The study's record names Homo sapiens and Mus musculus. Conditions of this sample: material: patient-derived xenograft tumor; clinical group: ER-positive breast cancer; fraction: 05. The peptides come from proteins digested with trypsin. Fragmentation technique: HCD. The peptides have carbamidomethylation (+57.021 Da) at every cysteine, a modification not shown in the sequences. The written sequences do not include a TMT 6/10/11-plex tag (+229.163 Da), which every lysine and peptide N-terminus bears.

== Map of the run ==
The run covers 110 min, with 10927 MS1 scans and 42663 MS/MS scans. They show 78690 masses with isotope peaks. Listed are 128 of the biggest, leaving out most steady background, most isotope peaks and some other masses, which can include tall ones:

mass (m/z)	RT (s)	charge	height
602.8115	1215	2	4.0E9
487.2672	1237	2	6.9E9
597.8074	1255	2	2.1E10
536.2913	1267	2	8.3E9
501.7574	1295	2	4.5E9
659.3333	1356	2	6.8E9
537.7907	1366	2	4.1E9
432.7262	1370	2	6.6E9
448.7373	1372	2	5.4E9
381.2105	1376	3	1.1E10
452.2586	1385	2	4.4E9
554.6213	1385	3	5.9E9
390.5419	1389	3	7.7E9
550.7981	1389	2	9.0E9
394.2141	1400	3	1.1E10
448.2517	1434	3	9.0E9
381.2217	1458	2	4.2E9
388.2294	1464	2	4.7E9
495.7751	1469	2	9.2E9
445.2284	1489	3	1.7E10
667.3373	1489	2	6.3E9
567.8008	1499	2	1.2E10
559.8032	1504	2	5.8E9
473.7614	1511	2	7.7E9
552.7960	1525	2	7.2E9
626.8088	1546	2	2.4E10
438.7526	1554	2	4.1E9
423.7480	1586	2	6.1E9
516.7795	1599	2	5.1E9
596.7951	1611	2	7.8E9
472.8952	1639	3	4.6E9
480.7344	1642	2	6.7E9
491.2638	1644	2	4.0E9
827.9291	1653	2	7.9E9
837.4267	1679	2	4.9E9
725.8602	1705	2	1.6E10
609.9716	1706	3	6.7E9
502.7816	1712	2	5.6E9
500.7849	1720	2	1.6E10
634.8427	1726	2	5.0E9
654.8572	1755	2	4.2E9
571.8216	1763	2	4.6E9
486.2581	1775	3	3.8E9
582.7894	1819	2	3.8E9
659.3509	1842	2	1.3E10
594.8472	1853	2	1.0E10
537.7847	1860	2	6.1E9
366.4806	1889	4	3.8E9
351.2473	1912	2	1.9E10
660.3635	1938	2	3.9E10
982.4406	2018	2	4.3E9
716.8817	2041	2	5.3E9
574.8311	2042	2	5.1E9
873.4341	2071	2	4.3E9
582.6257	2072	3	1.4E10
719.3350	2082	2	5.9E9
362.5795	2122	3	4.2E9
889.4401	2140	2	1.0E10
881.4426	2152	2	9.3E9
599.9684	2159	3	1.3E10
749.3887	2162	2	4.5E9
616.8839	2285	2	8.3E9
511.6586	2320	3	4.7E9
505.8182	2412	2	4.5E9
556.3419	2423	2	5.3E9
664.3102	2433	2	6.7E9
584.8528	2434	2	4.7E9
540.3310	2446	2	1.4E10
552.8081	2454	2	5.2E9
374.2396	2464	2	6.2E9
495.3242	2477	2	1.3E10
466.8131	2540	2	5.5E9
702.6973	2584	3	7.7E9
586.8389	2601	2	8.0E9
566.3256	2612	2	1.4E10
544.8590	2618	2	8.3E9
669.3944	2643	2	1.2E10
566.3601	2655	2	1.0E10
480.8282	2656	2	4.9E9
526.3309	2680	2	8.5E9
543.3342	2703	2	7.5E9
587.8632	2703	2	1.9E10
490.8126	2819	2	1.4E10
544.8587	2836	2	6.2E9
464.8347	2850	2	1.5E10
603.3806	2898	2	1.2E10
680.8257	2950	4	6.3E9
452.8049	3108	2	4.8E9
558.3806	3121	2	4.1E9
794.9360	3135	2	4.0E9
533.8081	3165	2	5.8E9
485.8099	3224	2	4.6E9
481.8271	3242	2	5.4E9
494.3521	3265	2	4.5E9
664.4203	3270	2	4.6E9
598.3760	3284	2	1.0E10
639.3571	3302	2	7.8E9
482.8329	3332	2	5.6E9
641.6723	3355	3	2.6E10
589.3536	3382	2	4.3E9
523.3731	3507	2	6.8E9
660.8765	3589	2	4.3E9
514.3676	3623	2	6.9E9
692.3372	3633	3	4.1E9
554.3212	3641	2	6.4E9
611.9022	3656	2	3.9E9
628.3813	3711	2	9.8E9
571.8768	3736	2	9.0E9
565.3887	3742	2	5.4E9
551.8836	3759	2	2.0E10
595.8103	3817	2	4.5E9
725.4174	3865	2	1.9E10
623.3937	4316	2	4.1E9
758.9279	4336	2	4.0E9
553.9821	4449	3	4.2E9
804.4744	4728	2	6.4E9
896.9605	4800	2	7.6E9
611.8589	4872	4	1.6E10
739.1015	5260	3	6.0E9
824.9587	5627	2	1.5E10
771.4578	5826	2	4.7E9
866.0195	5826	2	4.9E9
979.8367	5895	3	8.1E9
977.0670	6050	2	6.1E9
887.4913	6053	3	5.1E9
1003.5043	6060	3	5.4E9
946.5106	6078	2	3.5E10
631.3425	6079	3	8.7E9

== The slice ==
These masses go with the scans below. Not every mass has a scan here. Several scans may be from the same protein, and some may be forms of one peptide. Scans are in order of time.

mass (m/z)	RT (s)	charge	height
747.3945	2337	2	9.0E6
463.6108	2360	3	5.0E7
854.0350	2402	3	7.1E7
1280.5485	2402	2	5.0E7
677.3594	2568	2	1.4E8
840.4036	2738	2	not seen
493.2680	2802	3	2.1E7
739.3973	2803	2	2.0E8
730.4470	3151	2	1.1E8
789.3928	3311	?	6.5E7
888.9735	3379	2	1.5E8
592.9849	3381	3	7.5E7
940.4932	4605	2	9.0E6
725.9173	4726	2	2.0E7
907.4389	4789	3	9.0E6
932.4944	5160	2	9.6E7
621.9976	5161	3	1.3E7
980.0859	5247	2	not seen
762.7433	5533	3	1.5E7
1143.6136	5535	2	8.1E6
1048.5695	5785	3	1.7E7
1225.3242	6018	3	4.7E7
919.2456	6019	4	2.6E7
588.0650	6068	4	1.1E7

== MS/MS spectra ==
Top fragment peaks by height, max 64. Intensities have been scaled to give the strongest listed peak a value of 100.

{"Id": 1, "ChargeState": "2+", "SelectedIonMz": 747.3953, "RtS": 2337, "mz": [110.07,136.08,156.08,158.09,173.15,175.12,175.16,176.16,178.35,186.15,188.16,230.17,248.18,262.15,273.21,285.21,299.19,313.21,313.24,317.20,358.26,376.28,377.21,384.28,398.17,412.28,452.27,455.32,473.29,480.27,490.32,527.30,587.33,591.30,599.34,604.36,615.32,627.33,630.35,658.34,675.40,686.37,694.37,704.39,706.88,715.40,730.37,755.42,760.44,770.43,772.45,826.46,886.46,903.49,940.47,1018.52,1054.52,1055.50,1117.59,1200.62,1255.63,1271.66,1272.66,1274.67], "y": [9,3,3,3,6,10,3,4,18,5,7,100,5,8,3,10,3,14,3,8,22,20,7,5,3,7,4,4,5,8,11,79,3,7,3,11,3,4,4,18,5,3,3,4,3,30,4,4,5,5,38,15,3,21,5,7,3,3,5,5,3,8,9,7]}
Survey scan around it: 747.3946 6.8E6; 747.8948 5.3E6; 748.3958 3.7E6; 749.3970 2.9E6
Hits:
1. M(ox)VDMPANNK (high, 99%)
Assignments:
230.17: tag ion
527.30: b(3)-CH4SO
772.45: y(5)
715.40: precursor-CH4SO++
358.26: y(1)-H2O
903.49: y(6)
376.28: y(1)
658.34: b(4)-CH4SO
604.36: y(3)
490.32: y(2)
412.28: b(2)-CH4SO
1018.52: y(7)
377.21: b(1)
591.30: b(3)
473.29: y(2)-NH3
675.40: y(4)
1117.59: y(8)
940.47: b(7)-CH4SO
755.42: y(5)-NH3
587.33: y(3)-NH3
886.46: y(6)-NH3
1054.52: b(8)-CH4SO

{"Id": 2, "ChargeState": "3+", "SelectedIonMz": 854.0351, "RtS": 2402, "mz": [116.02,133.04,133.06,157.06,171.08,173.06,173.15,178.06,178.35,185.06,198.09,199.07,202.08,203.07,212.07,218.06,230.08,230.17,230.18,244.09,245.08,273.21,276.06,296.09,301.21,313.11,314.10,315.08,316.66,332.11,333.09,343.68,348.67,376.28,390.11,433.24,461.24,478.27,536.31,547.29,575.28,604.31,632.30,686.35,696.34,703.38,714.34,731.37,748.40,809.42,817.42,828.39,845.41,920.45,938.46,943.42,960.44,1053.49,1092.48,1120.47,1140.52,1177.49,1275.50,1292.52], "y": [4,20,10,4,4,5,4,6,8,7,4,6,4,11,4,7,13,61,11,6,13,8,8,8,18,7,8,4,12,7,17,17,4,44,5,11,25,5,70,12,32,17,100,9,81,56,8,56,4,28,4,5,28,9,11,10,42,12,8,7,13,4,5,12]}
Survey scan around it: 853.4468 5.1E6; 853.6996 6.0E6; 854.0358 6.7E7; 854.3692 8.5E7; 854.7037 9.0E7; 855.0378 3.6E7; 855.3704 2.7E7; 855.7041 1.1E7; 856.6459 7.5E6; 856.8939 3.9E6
Hits:
1. ACNGVNDCGDQSDELCCK (high, 99%)
Assignments:
632.30: b(4)
696.34: y(3)
536.31: y(2)
230.17: tag ion
731.37: b(5)
703.38: a(5)
376.28: y(1)
960.44: b(7)
575.28: b(3)
809.42: y(4)
845.41: b(6)
461.24: b(2)
133.04: imm. C(cam)
301.21: b(1)
333.09: internal DCG
604.31: a(4)
1140.52: y(7)
245.08: internal DE
230.08: internal ND
1292.52: b(10)
547.29: a(3)
1053.49: y(6)
433.24: a(2)
203.07: internal SD
938.46: y(5)
943.42: b(7)-NH3
920.45: y(5)-H2O
273.21: a(1)
276.06: internal DC
314.10: internal SDE-H2O
714.34: b(5)-NH3
1092.48: a(8)
185.06: internal SD-H2O
332.11: internal SDE
218.06: internal CG
1120.47: b(8)
244.09: internal DQ
390.11: internal NDC
173.06: internal GD
1275.50: b(10)-NH3
828.39: b(6)-NH3
348.67: y(3)++
817.42: a(6)
202.08: internal ND-CO
1177.49: b(9)

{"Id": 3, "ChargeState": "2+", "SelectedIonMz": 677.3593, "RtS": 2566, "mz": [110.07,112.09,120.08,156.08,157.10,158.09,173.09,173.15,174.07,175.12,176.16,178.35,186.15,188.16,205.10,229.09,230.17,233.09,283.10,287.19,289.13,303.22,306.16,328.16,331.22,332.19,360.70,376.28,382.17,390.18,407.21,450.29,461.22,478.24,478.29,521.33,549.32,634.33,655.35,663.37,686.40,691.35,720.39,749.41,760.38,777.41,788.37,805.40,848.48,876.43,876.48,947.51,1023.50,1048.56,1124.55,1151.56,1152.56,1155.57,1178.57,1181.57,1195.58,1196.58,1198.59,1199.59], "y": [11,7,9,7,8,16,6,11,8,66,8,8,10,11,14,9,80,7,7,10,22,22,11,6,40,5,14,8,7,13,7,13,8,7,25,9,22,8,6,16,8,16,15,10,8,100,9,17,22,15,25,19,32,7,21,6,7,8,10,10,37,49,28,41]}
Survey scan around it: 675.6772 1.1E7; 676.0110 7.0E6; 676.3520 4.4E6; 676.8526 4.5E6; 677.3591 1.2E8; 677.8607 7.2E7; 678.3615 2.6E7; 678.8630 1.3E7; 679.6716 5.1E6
Hits:
1. TFANGGVATMR (high, 99%)
Assignments:
777.41: b(6)
230.17: tag ion
175.12: y(1)
331.22: b(1)
1023.50: y(10)
876.48: b(7)
478.29: b(2)
303.22: a(1)
848.48: a(7)
289.13: y(2)-NH3
549.32: b(3)
947.51: b(8)
805.40: y(8)
663.37: b(4)
158.09: y(1)-NH3
691.35: y(7)
876.43: y(9)
720.39: b(5)
205.10: internal TM-CO
390.18: y(3)-NH3
450.29: a(2)
306.16: y(2)
749.41: a(6)
788.37: y(8)-NH3
229.09: internal NGG
120.08: imm. F
521.33: a(3)
157.10: internal GV
461.22: y(4)-NH3
760.38: b(6)-NH3
634.33: y(6)
478.24: y(4)
1048.56: b(9)
407.21: y(3)
233.09: internal TM
112.09: imm. R-NH3
173.09: internal AT
328.16: internal NGGV

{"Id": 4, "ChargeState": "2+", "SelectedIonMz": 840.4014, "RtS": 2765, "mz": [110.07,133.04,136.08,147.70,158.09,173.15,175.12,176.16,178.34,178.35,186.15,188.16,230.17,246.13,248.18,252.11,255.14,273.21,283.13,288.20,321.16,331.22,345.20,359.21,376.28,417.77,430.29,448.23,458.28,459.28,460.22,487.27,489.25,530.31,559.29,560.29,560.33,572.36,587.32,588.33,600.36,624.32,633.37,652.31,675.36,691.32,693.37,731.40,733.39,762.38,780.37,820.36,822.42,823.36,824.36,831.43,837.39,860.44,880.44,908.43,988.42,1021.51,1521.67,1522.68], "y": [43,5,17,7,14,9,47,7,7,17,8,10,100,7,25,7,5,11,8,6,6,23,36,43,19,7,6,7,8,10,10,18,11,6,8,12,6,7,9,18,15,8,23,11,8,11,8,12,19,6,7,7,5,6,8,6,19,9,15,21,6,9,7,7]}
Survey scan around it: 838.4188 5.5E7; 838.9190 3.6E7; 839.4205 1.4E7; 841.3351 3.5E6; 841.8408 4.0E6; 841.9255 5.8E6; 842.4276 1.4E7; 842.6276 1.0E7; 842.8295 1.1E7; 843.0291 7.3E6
Hits:
1. EQLMEENECLR (high, 99%)
Assignments:
230.17: tag ion
175.12: y(1)
359.21: b(1)
331.22: a(1)
487.27: b(2)
600.36: b(3)
158.09: y(1)-NH3
731.40: b(4)
691.32: y(5)
860.44: b(5)
820.36: y(6)
448.23: y(3)
572.36: a(3)
288.20: y(2)
133.04: imm. C(cam)

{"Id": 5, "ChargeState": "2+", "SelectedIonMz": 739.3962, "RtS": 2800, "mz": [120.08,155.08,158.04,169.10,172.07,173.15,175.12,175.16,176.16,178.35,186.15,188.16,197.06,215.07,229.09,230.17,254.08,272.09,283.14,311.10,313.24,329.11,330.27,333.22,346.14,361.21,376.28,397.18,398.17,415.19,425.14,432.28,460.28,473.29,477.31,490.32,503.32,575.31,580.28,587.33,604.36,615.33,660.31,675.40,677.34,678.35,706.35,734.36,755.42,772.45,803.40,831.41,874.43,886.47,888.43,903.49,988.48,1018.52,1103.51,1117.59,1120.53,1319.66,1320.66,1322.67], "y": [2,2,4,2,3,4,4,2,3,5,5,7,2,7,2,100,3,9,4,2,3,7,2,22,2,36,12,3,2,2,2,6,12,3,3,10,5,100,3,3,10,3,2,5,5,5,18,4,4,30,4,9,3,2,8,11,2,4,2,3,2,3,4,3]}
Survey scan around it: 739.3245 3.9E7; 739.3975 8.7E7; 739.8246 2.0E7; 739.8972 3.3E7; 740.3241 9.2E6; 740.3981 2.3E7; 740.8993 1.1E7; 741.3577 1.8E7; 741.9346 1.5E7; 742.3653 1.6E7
Compared with scan 1, the neutral mass is about 16.00 Da lighter. Shared peaks include that scan's y(1), y(2), y(3), y(4), y(5), y(6), y(7) and y(8). Moved by the same mass: scan 1's b(1) to 361.21, b(3) to 575.31.
Hits:
1. MVDMPANNK (high, 99%)
Assignments:
575.31: b(3)
230.17: tag ion
361.21: b(1)
772.45: y(5)
333.22: a(1)
706.35: b(4)
376.28: y(1)
460.28: b(2)
903.49: y(6)
490.32: y(2)
604.36: y(3)
432.28: a(2)
675.40: y(4)
678.35: a(4)
755.42: y(5)-NH3
803.40: b(5)
283.14: internal PAN
1018.52: y(7)
1117.59: y(8)
874.43: b(6)
587.33: y(3)-NH3
397.18: internal PANN
473.29: y(2)-NH3
229.09: internal NN
169.10: internal PA
988.48: b(7)
886.47: y(6)-NH3
346.14: internal VDM

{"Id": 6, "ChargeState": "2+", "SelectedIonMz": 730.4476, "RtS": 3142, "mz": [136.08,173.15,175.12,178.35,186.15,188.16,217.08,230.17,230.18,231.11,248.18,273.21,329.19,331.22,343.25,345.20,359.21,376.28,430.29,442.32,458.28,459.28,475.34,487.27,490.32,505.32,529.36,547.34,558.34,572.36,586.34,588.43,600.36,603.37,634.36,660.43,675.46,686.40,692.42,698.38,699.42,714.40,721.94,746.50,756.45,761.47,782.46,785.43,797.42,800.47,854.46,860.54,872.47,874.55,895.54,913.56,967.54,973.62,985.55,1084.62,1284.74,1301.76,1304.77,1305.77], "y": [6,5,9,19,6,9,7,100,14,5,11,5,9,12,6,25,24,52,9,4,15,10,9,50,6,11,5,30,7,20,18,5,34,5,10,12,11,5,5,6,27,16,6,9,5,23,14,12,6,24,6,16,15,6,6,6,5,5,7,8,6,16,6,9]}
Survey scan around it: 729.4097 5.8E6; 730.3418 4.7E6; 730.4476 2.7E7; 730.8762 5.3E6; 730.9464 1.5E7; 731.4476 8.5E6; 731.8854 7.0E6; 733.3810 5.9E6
Hits:
1. DLQQASLVK (high, 99%)
Assignments:
230.17: tag ion
376.28: y(1)
345.20: b(1)
586.34: b(3)
714.40: b(4)
872.47: b(6)
458.28: b(2)
785.43: b(5)
675.46: y(4)
475.34: y(2)
746.50: y(5)
430.29: a(2)
1084.62: b(8)
985.55: b(7)
721.94: precursor-NH3++
854.46: b(6)-H2O
874.55: y(6)
967.54: b(7)-H2O
588.43: y(3)
686.40: a(4)
Looks chimeric with: EQIVTIGNK (2+, m/z 730.45): b(2) 487.27, y(2) 490.32, y(3) 547.34, b(3) 600.36, y(4) 660.43, b(4) 699.42, y(5) 761.47, b(5) 800.47, y(6) 860.54, b(6) 913.56, y(7) 973.62

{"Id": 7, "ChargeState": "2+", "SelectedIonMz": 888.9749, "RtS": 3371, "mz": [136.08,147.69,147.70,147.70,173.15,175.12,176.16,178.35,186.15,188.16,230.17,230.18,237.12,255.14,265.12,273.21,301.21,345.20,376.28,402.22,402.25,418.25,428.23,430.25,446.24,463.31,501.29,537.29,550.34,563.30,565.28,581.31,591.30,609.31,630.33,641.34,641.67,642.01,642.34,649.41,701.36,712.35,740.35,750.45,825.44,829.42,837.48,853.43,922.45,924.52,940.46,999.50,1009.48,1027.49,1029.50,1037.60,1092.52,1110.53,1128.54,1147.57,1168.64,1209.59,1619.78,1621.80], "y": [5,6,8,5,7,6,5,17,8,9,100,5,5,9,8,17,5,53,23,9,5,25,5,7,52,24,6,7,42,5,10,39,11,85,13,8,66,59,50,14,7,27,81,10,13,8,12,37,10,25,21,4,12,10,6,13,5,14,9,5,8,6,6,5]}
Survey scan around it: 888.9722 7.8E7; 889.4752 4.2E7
Hits:
1. DTYMLSSTVSSK (high, 99%)
Assignments:
230.17: tag ion
609.31: b(3)
740.35: b(4)
345.20: b(1)
446.24: b(2)
550.34: y(3)
581.31: a(3)
853.43: b(5)
712.35: a(4)
418.25: a(2)
924.52: y(7)
463.31: y(2)
376.28: y(1)
940.46: b(6)
1110.53: b(8)-H2O
649.41: y(4)
1037.60: y(8)
825.44: a(5)
1009.48: b(7)-H2O
837.48: y(6)
591.30: b(3)-H2O
750.45: y(5)
1027.49: b(7)
922.45: b(6)-H2O
1128.54: b(8)
265.12: internal TY
1168.64: y(9)
1209.59: b(9)-H2O
428.23: b(2)-H2O
237.12: internal TY-CO
136.08: imm. Y
999.50: a(7)
Looks chimeric with: AEAEAQAEELSFPR (2+, m/z 888.95): y(1) 175.12, b(2) 430.25, b(3) 501.29, b(4) 630.33, b(5) 701.36, b(6) 829.42, b(8) 1029.50, y(10) 1147.57

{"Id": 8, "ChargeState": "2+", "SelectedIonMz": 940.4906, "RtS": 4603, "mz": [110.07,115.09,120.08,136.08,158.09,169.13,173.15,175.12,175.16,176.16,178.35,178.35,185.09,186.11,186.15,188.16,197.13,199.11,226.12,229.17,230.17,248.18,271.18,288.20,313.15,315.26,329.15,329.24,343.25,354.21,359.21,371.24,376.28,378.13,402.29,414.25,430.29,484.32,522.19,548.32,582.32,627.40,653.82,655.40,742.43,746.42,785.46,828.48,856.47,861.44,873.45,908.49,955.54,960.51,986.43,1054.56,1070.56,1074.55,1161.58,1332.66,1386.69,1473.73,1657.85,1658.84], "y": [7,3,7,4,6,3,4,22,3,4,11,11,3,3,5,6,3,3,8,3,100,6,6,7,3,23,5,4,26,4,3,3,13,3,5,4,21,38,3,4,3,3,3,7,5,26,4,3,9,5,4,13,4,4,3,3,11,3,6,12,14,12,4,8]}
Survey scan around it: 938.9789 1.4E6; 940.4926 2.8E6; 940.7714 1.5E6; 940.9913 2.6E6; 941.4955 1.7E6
Hits:
1. ISPQSNVDFDLM(ox)LR (high, 99%)
Assignments:
230.17: tag ion
484.32: y(4)-CH4SO
343.25: b(1)
746.42: y(6)-CH4SO
315.26: a(1)
175.12: y(1)
430.29: b(2)
1386.69: y(12)-CH4SO
908.49: precursor-CH4SO++
1473.73: y(13)-CH4SO
1332.66: b(10)
1070.56: b(8)
856.47: b(6)
120.08: imm. F
655.40: b(4)
288.20: y(2)
1161.58: y(10)-CH4SO
271.18: y(2)-NH3
158.09: y(1)-NH3
861.44: y(7)-CH4SO
402.29: a(2)
742.43: b(5)
329.15: internal NVD
955.54: b(7)
960.51: y(8)-CH4SO
548.32: y(4)
371.24: y(3)-CH4SO
627.40: a(4)
1074.55: y(9)-CH4SO
828.48: a(6)
313.15: internal SPQ
378.13: internal DFD

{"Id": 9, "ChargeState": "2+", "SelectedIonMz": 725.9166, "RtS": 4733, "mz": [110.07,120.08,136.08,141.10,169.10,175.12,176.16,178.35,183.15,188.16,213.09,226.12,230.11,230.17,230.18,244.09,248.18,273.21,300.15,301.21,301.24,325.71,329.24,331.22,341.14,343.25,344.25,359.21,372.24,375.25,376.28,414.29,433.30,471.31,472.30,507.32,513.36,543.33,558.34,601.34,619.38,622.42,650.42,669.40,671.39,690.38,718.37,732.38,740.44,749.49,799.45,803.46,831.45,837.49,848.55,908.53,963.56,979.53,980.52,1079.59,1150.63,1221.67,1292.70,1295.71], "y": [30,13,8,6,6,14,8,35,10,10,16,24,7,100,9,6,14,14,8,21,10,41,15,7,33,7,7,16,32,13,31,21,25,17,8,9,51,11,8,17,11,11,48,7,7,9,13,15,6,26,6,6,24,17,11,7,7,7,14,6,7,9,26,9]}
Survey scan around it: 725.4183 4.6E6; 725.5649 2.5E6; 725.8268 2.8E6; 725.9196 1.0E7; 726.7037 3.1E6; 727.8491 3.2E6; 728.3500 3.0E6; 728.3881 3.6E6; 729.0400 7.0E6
Hits:
1. EIEMVIMK (fairly high, 90%)
Assignments:
230.17: tag ion
376.28: y(1)
831.45: b(5)
601.34: b(3)
359.21: b(1)
732.38: b(4)
507.32: y(2)
472.30: b(2)
331.22: a(1)
803.46: a(5)
Looks chimeric with: AAVSCLWGK (2+, m/z 725.42): b(2) 372.24, y(2) 433.30, b(3) 471.31, b(4) 558.34, y(3) 619.38, b(5) 718.37, y(6) 979.53

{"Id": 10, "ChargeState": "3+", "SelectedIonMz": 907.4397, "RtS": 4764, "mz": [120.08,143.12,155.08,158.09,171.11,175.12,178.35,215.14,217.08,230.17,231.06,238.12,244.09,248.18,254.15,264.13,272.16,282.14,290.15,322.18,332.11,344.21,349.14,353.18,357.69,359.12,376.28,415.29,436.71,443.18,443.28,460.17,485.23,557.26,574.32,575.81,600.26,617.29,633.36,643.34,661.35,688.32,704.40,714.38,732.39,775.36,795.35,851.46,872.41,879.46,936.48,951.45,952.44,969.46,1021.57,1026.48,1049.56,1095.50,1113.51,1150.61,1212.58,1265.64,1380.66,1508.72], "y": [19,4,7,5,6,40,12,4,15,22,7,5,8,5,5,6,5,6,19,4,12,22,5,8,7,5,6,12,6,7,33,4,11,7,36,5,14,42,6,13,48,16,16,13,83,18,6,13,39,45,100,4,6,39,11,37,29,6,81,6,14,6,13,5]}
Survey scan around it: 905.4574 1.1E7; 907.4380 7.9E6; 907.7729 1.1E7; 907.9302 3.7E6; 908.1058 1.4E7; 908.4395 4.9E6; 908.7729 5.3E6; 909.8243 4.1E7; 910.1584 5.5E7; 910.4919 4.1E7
Hits:
1. NVMSAFGLTDDQVSGPPSAPTEDR (high, 99%)
Assignments:
936.48: b(7)
732.39: b(5)
1113.51: y(11)
661.35: b(4)
879.46: b(6)
617.29: y(5)
175.12: y(1)
872.41: y(8)
969.46: y(9)
1026.48: y(10)
574.32: b(3)
443.28: b(2)
1049.56: b(8)
230.17: tag ion
344.21: b(1)
290.15: y(2)
120.08: imm. F
775.36: y(7)
704.40: a(5)
688.32: y(6)
217.08: internal TD
1212.58: y(12)
600.26: y(5)-NH3
714.38: b(5)-H2O
643.34: b(4)-H2O
1380.66: b(11)
851.46: a(6)
415.29: a(2)
332.11: internal TDD
485.23: y(9)++
1021.57: a(8)
244.09: internal DQ
353.18: internal PPSA
443.18: internal PTED
231.06: internal DD
557.26: y(11)++
155.08: internal GP
436.71: y(8)++
1265.64: b(10)
264.13: internal PPS-H2O
171.11: internal GL
633.36: a(4)
1150.61: b(9)
952.44: y(9)-NH3
282.14: internal PPS
1095.50: y(11)-H2O
272.16: internal GLT
1508.72: b(12)
254.15: internal GLT-H2O
158.09: y(1)-NH3
359.12: internal DDQ
143.12: internal GL-CO
460.17: internal TDDQ
951.45: y(9)-H2O
215.14: internal LT

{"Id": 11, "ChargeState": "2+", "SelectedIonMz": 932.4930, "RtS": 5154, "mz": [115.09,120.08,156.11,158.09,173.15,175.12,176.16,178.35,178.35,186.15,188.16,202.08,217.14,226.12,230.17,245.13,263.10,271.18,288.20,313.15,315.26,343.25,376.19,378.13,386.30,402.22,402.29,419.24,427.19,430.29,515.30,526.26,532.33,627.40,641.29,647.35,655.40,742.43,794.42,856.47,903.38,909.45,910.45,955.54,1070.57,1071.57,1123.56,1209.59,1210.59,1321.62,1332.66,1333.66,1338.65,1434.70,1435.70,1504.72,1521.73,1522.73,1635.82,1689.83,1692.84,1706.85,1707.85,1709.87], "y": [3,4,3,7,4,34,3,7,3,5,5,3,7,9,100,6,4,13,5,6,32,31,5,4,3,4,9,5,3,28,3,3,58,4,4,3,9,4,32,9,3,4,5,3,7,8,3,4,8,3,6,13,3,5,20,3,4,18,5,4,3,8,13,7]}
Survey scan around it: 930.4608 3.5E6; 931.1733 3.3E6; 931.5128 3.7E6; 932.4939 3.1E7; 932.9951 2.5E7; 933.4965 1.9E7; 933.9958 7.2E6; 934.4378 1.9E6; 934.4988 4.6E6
Relative to scan 8, the neutral mass is about 16.00 Da lighter. The peaks in common include that scan's b(4), b(5), b(6), b(7), b(8), b(10), y(1) and y(2). Shifted by that mass: scan 8's y(4) to 532.33.
Hits:
1. ISPQSNVDFDLMLR (high, 99%)
Assignments:
230.17: tag ion
532.33: y(4)
175.12: y(1)
794.42: y(6)
315.26: a(1)
343.25: b(1)
430.29: b(2)
271.18: y(2)-NH3
655.40: b(4)
856.47: b(6)
402.29: a(2)
226.12: internal PQ
1071.57: b(8) iso1
1070.57: b(8)
217.14: internal LM-CO
158.09: y(1)-NH3
245.13: internal LM
1332.66: b(10)
313.15: internal SPQ
419.24: y(3)
376.19: internal FDL
1434.70: y(12)
288.20: y(2)
120.08: imm. F
742.43: b(5)
378.13: internal DFD
402.22: y(3)-NH3
641.29: internal PQSNVD
627.40: a(4)
263.10: internal DF
1209.59: y(10)
909.45: y(7)
1521.73: y(13)
427.19: internal PQSN
526.26: internal PQSNV
515.30: y(4)-NH3
202.08: internal SN
955.54: b(7)
647.35: y(5)

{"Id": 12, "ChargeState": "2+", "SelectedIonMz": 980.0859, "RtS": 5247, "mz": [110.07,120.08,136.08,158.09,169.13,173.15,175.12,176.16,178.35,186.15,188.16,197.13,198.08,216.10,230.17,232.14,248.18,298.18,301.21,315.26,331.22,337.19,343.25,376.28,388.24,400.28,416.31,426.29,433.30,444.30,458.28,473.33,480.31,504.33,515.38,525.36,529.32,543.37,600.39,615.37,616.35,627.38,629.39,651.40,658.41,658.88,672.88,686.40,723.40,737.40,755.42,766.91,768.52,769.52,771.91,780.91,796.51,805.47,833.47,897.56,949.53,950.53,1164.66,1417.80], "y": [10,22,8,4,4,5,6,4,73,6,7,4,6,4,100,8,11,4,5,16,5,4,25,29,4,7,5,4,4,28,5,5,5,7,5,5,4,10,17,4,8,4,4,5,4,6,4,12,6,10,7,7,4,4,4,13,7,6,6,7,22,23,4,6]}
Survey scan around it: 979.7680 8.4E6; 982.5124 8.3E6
Hits:
1. LTVGPVTLPSNFQK (high, 99%)
Assignments:
230.17: tag ion
376.28: y(1)
444.30: b(2)
343.25: b(1)
950.53: y(6) iso1
120.08: imm. F
949.53: y(6)
600.39: b(4)
315.26: a(1)
543.37: b(3)
504.33: y(2)
897.56: b(7)
796.51: b(6)
515.38: a(3)
525.36: b(3)-H2O
416.31: a(2)
651.40: y(3)
426.29: b(2)-H2O
768.52: a(6)
298.18: internal PVT

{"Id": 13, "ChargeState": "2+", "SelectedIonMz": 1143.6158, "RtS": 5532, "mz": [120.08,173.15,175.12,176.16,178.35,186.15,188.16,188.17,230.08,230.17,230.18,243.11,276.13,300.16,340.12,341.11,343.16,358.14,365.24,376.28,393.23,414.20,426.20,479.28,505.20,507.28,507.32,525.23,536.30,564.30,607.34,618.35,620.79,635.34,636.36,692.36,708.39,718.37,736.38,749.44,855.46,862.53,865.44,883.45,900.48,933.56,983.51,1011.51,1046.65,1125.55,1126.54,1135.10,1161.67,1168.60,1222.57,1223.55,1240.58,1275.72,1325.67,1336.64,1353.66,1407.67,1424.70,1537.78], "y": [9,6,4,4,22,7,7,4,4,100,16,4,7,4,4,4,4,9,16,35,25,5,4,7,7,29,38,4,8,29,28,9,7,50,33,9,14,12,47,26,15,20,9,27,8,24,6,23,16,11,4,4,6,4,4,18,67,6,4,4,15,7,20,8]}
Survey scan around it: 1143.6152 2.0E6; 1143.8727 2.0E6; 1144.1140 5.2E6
Hits:
1. YNGATFQNDIALIEMK (high, 99%)
Assignments:
230.17: tag ion
1240.58: b(9)
635.34: b(4)
736.38: b(5)
507.32: y(2)
376.28: y(1)
636.36: y(3)
564.30: b(3)
507.28: b(2)
607.34: a(4)
883.45: b(6)
749.44: y(4)
393.23: b(1)
933.56: y(6)
1011.51: b(7)
862.53: y(5)
1424.70: b(11)
1223.55: b(9)-NH3
365.24: a(1)
1046.65: y(7)
855.46: a(6)
1353.66: b(10)
708.39: a(5)
718.37: b(5)-H2O
1125.55: b(8)
358.14: internal QND
120.08: imm. F
865.44: b(6)-H2O
618.35: y(3)-H2O
1537.78: b(12)
536.30: a(3)
505.20: internal FQND
479.28: a(2)
1407.67: b(11)-NH3
276.13: internal FQ
1161.67: y(8)
1275.72: y(9)
983.51: a(7)
414.20: internal NDIA
1222.57: b(9)-H2O
1325.67: a(10)
343.16: internal NDI
1336.64: b(10)-NH3
230.08: internal ND
1135.10: precursor-NH3++
243.11: internal QN
300.16: internal DIA

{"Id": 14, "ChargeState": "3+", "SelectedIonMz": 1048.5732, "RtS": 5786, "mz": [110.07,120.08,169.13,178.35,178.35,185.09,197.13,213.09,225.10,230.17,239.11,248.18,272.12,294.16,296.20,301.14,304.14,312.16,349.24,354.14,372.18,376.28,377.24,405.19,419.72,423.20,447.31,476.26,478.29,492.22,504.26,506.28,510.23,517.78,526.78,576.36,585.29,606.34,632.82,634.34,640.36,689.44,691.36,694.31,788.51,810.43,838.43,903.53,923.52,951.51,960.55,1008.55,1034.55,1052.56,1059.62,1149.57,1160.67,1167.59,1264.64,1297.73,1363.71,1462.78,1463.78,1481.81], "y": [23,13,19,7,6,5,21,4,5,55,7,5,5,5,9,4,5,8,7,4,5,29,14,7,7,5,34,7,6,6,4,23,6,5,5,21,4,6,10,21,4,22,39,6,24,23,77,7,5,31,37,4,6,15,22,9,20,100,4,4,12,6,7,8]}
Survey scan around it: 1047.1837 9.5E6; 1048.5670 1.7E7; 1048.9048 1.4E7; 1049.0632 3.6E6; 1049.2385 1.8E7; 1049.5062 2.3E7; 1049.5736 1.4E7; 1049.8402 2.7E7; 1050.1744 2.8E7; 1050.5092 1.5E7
Hits:
1. FEQGFITDPVVLSPSHTVGDVLEAK (high, 99%)
Assignments:
1167.59: b(8)
838.43: b(5)
230.17: tag ion
691.36: b(4)
960.55: y(7)
447.31: y(2)
951.51: b(6)
376.28: y(1)
788.51: y(5)
110.07: imm. H
506.28: b(2)
810.43: a(5)
1059.62: y(8)
689.44: y(4)
576.36: y(3)
197.13: internal PV
634.34: b(3)
1160.67: y(9)
169.13: internal PV-CO
1052.56: b(7)
377.24: b(1)
120.08: imm. F
1363.71: b(10)
1149.57: b(8)-H2O
296.20: internal PVV
312.16: internal DPV
1481.81: y(12)
239.11: internal HT
349.24: a(1)
1463.78: b(11) iso1
903.53: y(6)
1462.78: b(11)
606.34: a(3)
1034.55: b(7)-H2O
478.29: a(2)
923.52: a(6)
185.09: internal SP
423.20: internal PSHT
272.12: internal SPS
225.10: internal SH
1297.73: y(10)
213.09: internal DP
640.36: y(10)-H2O++
1264.64: b(9)

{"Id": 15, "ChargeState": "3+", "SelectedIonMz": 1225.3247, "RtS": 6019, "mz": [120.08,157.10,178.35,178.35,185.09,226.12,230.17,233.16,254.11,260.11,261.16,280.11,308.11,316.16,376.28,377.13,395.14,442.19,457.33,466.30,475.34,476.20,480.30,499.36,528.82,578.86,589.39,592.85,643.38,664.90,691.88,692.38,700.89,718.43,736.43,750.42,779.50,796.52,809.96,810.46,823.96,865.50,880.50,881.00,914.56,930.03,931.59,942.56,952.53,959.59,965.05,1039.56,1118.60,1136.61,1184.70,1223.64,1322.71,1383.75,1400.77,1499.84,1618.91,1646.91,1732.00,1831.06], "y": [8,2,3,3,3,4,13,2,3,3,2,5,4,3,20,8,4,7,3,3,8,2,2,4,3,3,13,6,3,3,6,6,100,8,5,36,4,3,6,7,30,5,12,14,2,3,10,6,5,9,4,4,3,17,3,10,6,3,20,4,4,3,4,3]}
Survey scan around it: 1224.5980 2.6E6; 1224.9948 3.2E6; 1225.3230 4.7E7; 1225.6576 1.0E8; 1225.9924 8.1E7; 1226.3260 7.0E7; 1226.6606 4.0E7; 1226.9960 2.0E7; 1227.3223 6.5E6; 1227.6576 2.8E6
Hits:
1. LRPLSYPQTDVFLVCFSVVSPSSFENVK (high, 99%)
Assignments:
700.89: b(10)++
750.42: b(11)++
823.96: b(12)++
1400.77: b(10)
376.28: y(1)
1136.61: y(8)
881.00: b(13)++ iso1
589.39: y(3)
230.17: tag ion
880.50: b(13)++
1223.64: y(9)
931.59: a(6)
959.59: b(6)
120.08: imm. F
718.43: y(4)
475.34: y(2)
377.13: internal CFS-H2O
442.19: internal PQTD
592.85: b(8)++
692.38: b(10)-NH3++
942.56: b(6)-NH3
1322.71: y(10)
691.88: b(10)-H2O++
952.53: y(6)
865.50: y(5)
280.11: internal CF-CO
226.12: internal PQ
1618.91: a(12)
1039.56: y(7)
395.14: internal CFS
1499.84: b(11)
779.50: b(5)-NH3
499.36: b(2)
308.11: internal CF
1184.70: b(8)
930.03: b(14)++
457.33: y(2)-H2O
643.38: b(9)++
260.11: internal VC
1646.91: b(12)
528.82: b(7)++
1383.75: b(10)-NH3
1118.60: y(8)-H2O
185.09: internal SP
796.52: b(5)
261.16: internal FL
157.10: internal SP-CO
233.16: internal FL-CO
480.30: b(6)++

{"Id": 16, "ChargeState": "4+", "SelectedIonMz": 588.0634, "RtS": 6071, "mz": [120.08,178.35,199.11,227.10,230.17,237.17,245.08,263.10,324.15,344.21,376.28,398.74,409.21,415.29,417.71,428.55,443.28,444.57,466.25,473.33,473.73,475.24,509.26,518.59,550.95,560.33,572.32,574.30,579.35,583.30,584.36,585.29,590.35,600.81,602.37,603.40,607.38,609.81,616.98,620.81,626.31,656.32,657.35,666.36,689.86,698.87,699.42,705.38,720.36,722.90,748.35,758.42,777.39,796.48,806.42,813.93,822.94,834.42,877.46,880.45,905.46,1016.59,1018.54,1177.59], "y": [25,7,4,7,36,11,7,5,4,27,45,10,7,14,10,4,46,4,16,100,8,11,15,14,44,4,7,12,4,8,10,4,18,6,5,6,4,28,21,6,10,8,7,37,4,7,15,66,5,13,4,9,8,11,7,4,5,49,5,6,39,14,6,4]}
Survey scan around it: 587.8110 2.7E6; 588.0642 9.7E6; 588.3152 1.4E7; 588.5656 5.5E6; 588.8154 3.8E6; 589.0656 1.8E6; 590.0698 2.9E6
Hits:
1. NVFDEAILAALEPPEPK and a calcium ion in place of two protons (+37.947 Da), position not fixed by the fragments (fairly high, 90%)
Assignments:
473.33: y(2)
705.38: b(4)
834.42: b(5)
443.28: b(2)
376.28: y(1)
905.46: b(6)
666.36: y(10)++
230.17: tag ion
609.81: y(9)++
344.21: b(1)
120.08: imm. F
590.35: b(3)
699.42: y(4)
415.29: a(2)
722.90: y(11)++
574.30: y(8)++
796.48: y(5)
237.17: y(2)++
398.74: y(5)++
584.36: y(3)-H2O
758.42: y(12)++
806.42: a(5)
657.35: y(10)-H2O++
227.10: internal PE
245.08: internal DE
1018.54: b(7)
600.81: y(9)-H2O++
880.45: y(14)++
263.10: internal FD
602.37: y(3)
877.46: a(6)
822.94: y(13)++
199.11: internal PE-CO
324.15: internal PPE
813.93: y(13)-H2O++

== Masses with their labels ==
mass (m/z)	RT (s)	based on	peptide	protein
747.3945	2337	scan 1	M(ox)VDMPANNK	METTL26
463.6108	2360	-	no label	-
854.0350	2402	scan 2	ACNGVNDCGDQSDELCCK	Cfi
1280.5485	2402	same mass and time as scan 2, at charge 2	ACNGVNDCGDQSDELCCK	Cfi
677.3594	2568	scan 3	TFANGGVATMR	PGM2
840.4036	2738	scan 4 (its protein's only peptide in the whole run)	EQLMEENECLR	Bltp3b (rests on one peptide)
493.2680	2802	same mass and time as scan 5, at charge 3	MVDMPANNK	METTL26
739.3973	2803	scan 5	MVDMPANNK	METTL26
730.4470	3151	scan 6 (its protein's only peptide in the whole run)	DLQQASLVK	Dhx58 (rests on one peptide)
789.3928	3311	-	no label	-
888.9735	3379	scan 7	DTYMLSSTVSSK	PGM2
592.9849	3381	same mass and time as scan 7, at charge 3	DTYMLSSTVSSK	PGM2
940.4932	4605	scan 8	ISPQSNVDFDLM(ox)LR	METTL26
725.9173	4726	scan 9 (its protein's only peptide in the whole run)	EIEMVIMK	Clec16a (rests on one peptide)
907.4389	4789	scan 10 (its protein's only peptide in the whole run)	NVMSAFGLTDDQVSGPPSAPTEDR	Tfg (rests on one peptide)
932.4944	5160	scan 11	ISPQSNVDFDLMLR	METTL26
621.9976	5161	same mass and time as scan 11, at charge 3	ISPQSNVDFDLMLR	METTL26
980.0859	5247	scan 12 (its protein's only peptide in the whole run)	LTVGPVTLPSNFQK	PGAP6 (rests on one peptide)
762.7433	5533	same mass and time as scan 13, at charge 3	YNGATFQNDIALIEMK	Cfi
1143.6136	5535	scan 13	YNGATFQNDIALIEMK	Cfi
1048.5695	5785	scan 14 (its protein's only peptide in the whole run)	FEQGFITDPVVLSPSHTVGDVLEAK	IMPDH1 (rests on one peptide)
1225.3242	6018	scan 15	LRPLSYPQTDVFLVCFSVVSPSSFENVK	CDC42
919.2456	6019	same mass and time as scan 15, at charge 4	LRPLSYPQTDVFLVCFSVVSPSSFENVK	CDC42
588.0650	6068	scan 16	NVFDEAILAALEPPEPK and a calcium ion in place of two protons (+37.947 Da), position not fixed by the fragments	CDC42

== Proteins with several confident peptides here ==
- Scans 1, 5, 8 and 11: 2 peptides of Methyltransferase-like 26 (METTL26, Q96S19). These scans cover residues 148-161 and 189-197 of its 204 residues.
- Scans 2 and 13: 2 peptides of Complement factor I (Cfi, Q61129, Mus musculus). These scans cover residues 245-262 and 441-456 of its 603 residues.
- Scans 3 and 7: 2 peptides of Phosphopentomutase (PGM2, Q96G03). These scans cover residues 371-382 and 548-558 of its 612 residues.
- Scans 15 and 16: 2 peptides of Cell division control protein 42 homolog (CDC42, P60953). These scans cover residues 67-94 and 167-183 of its 191 residues.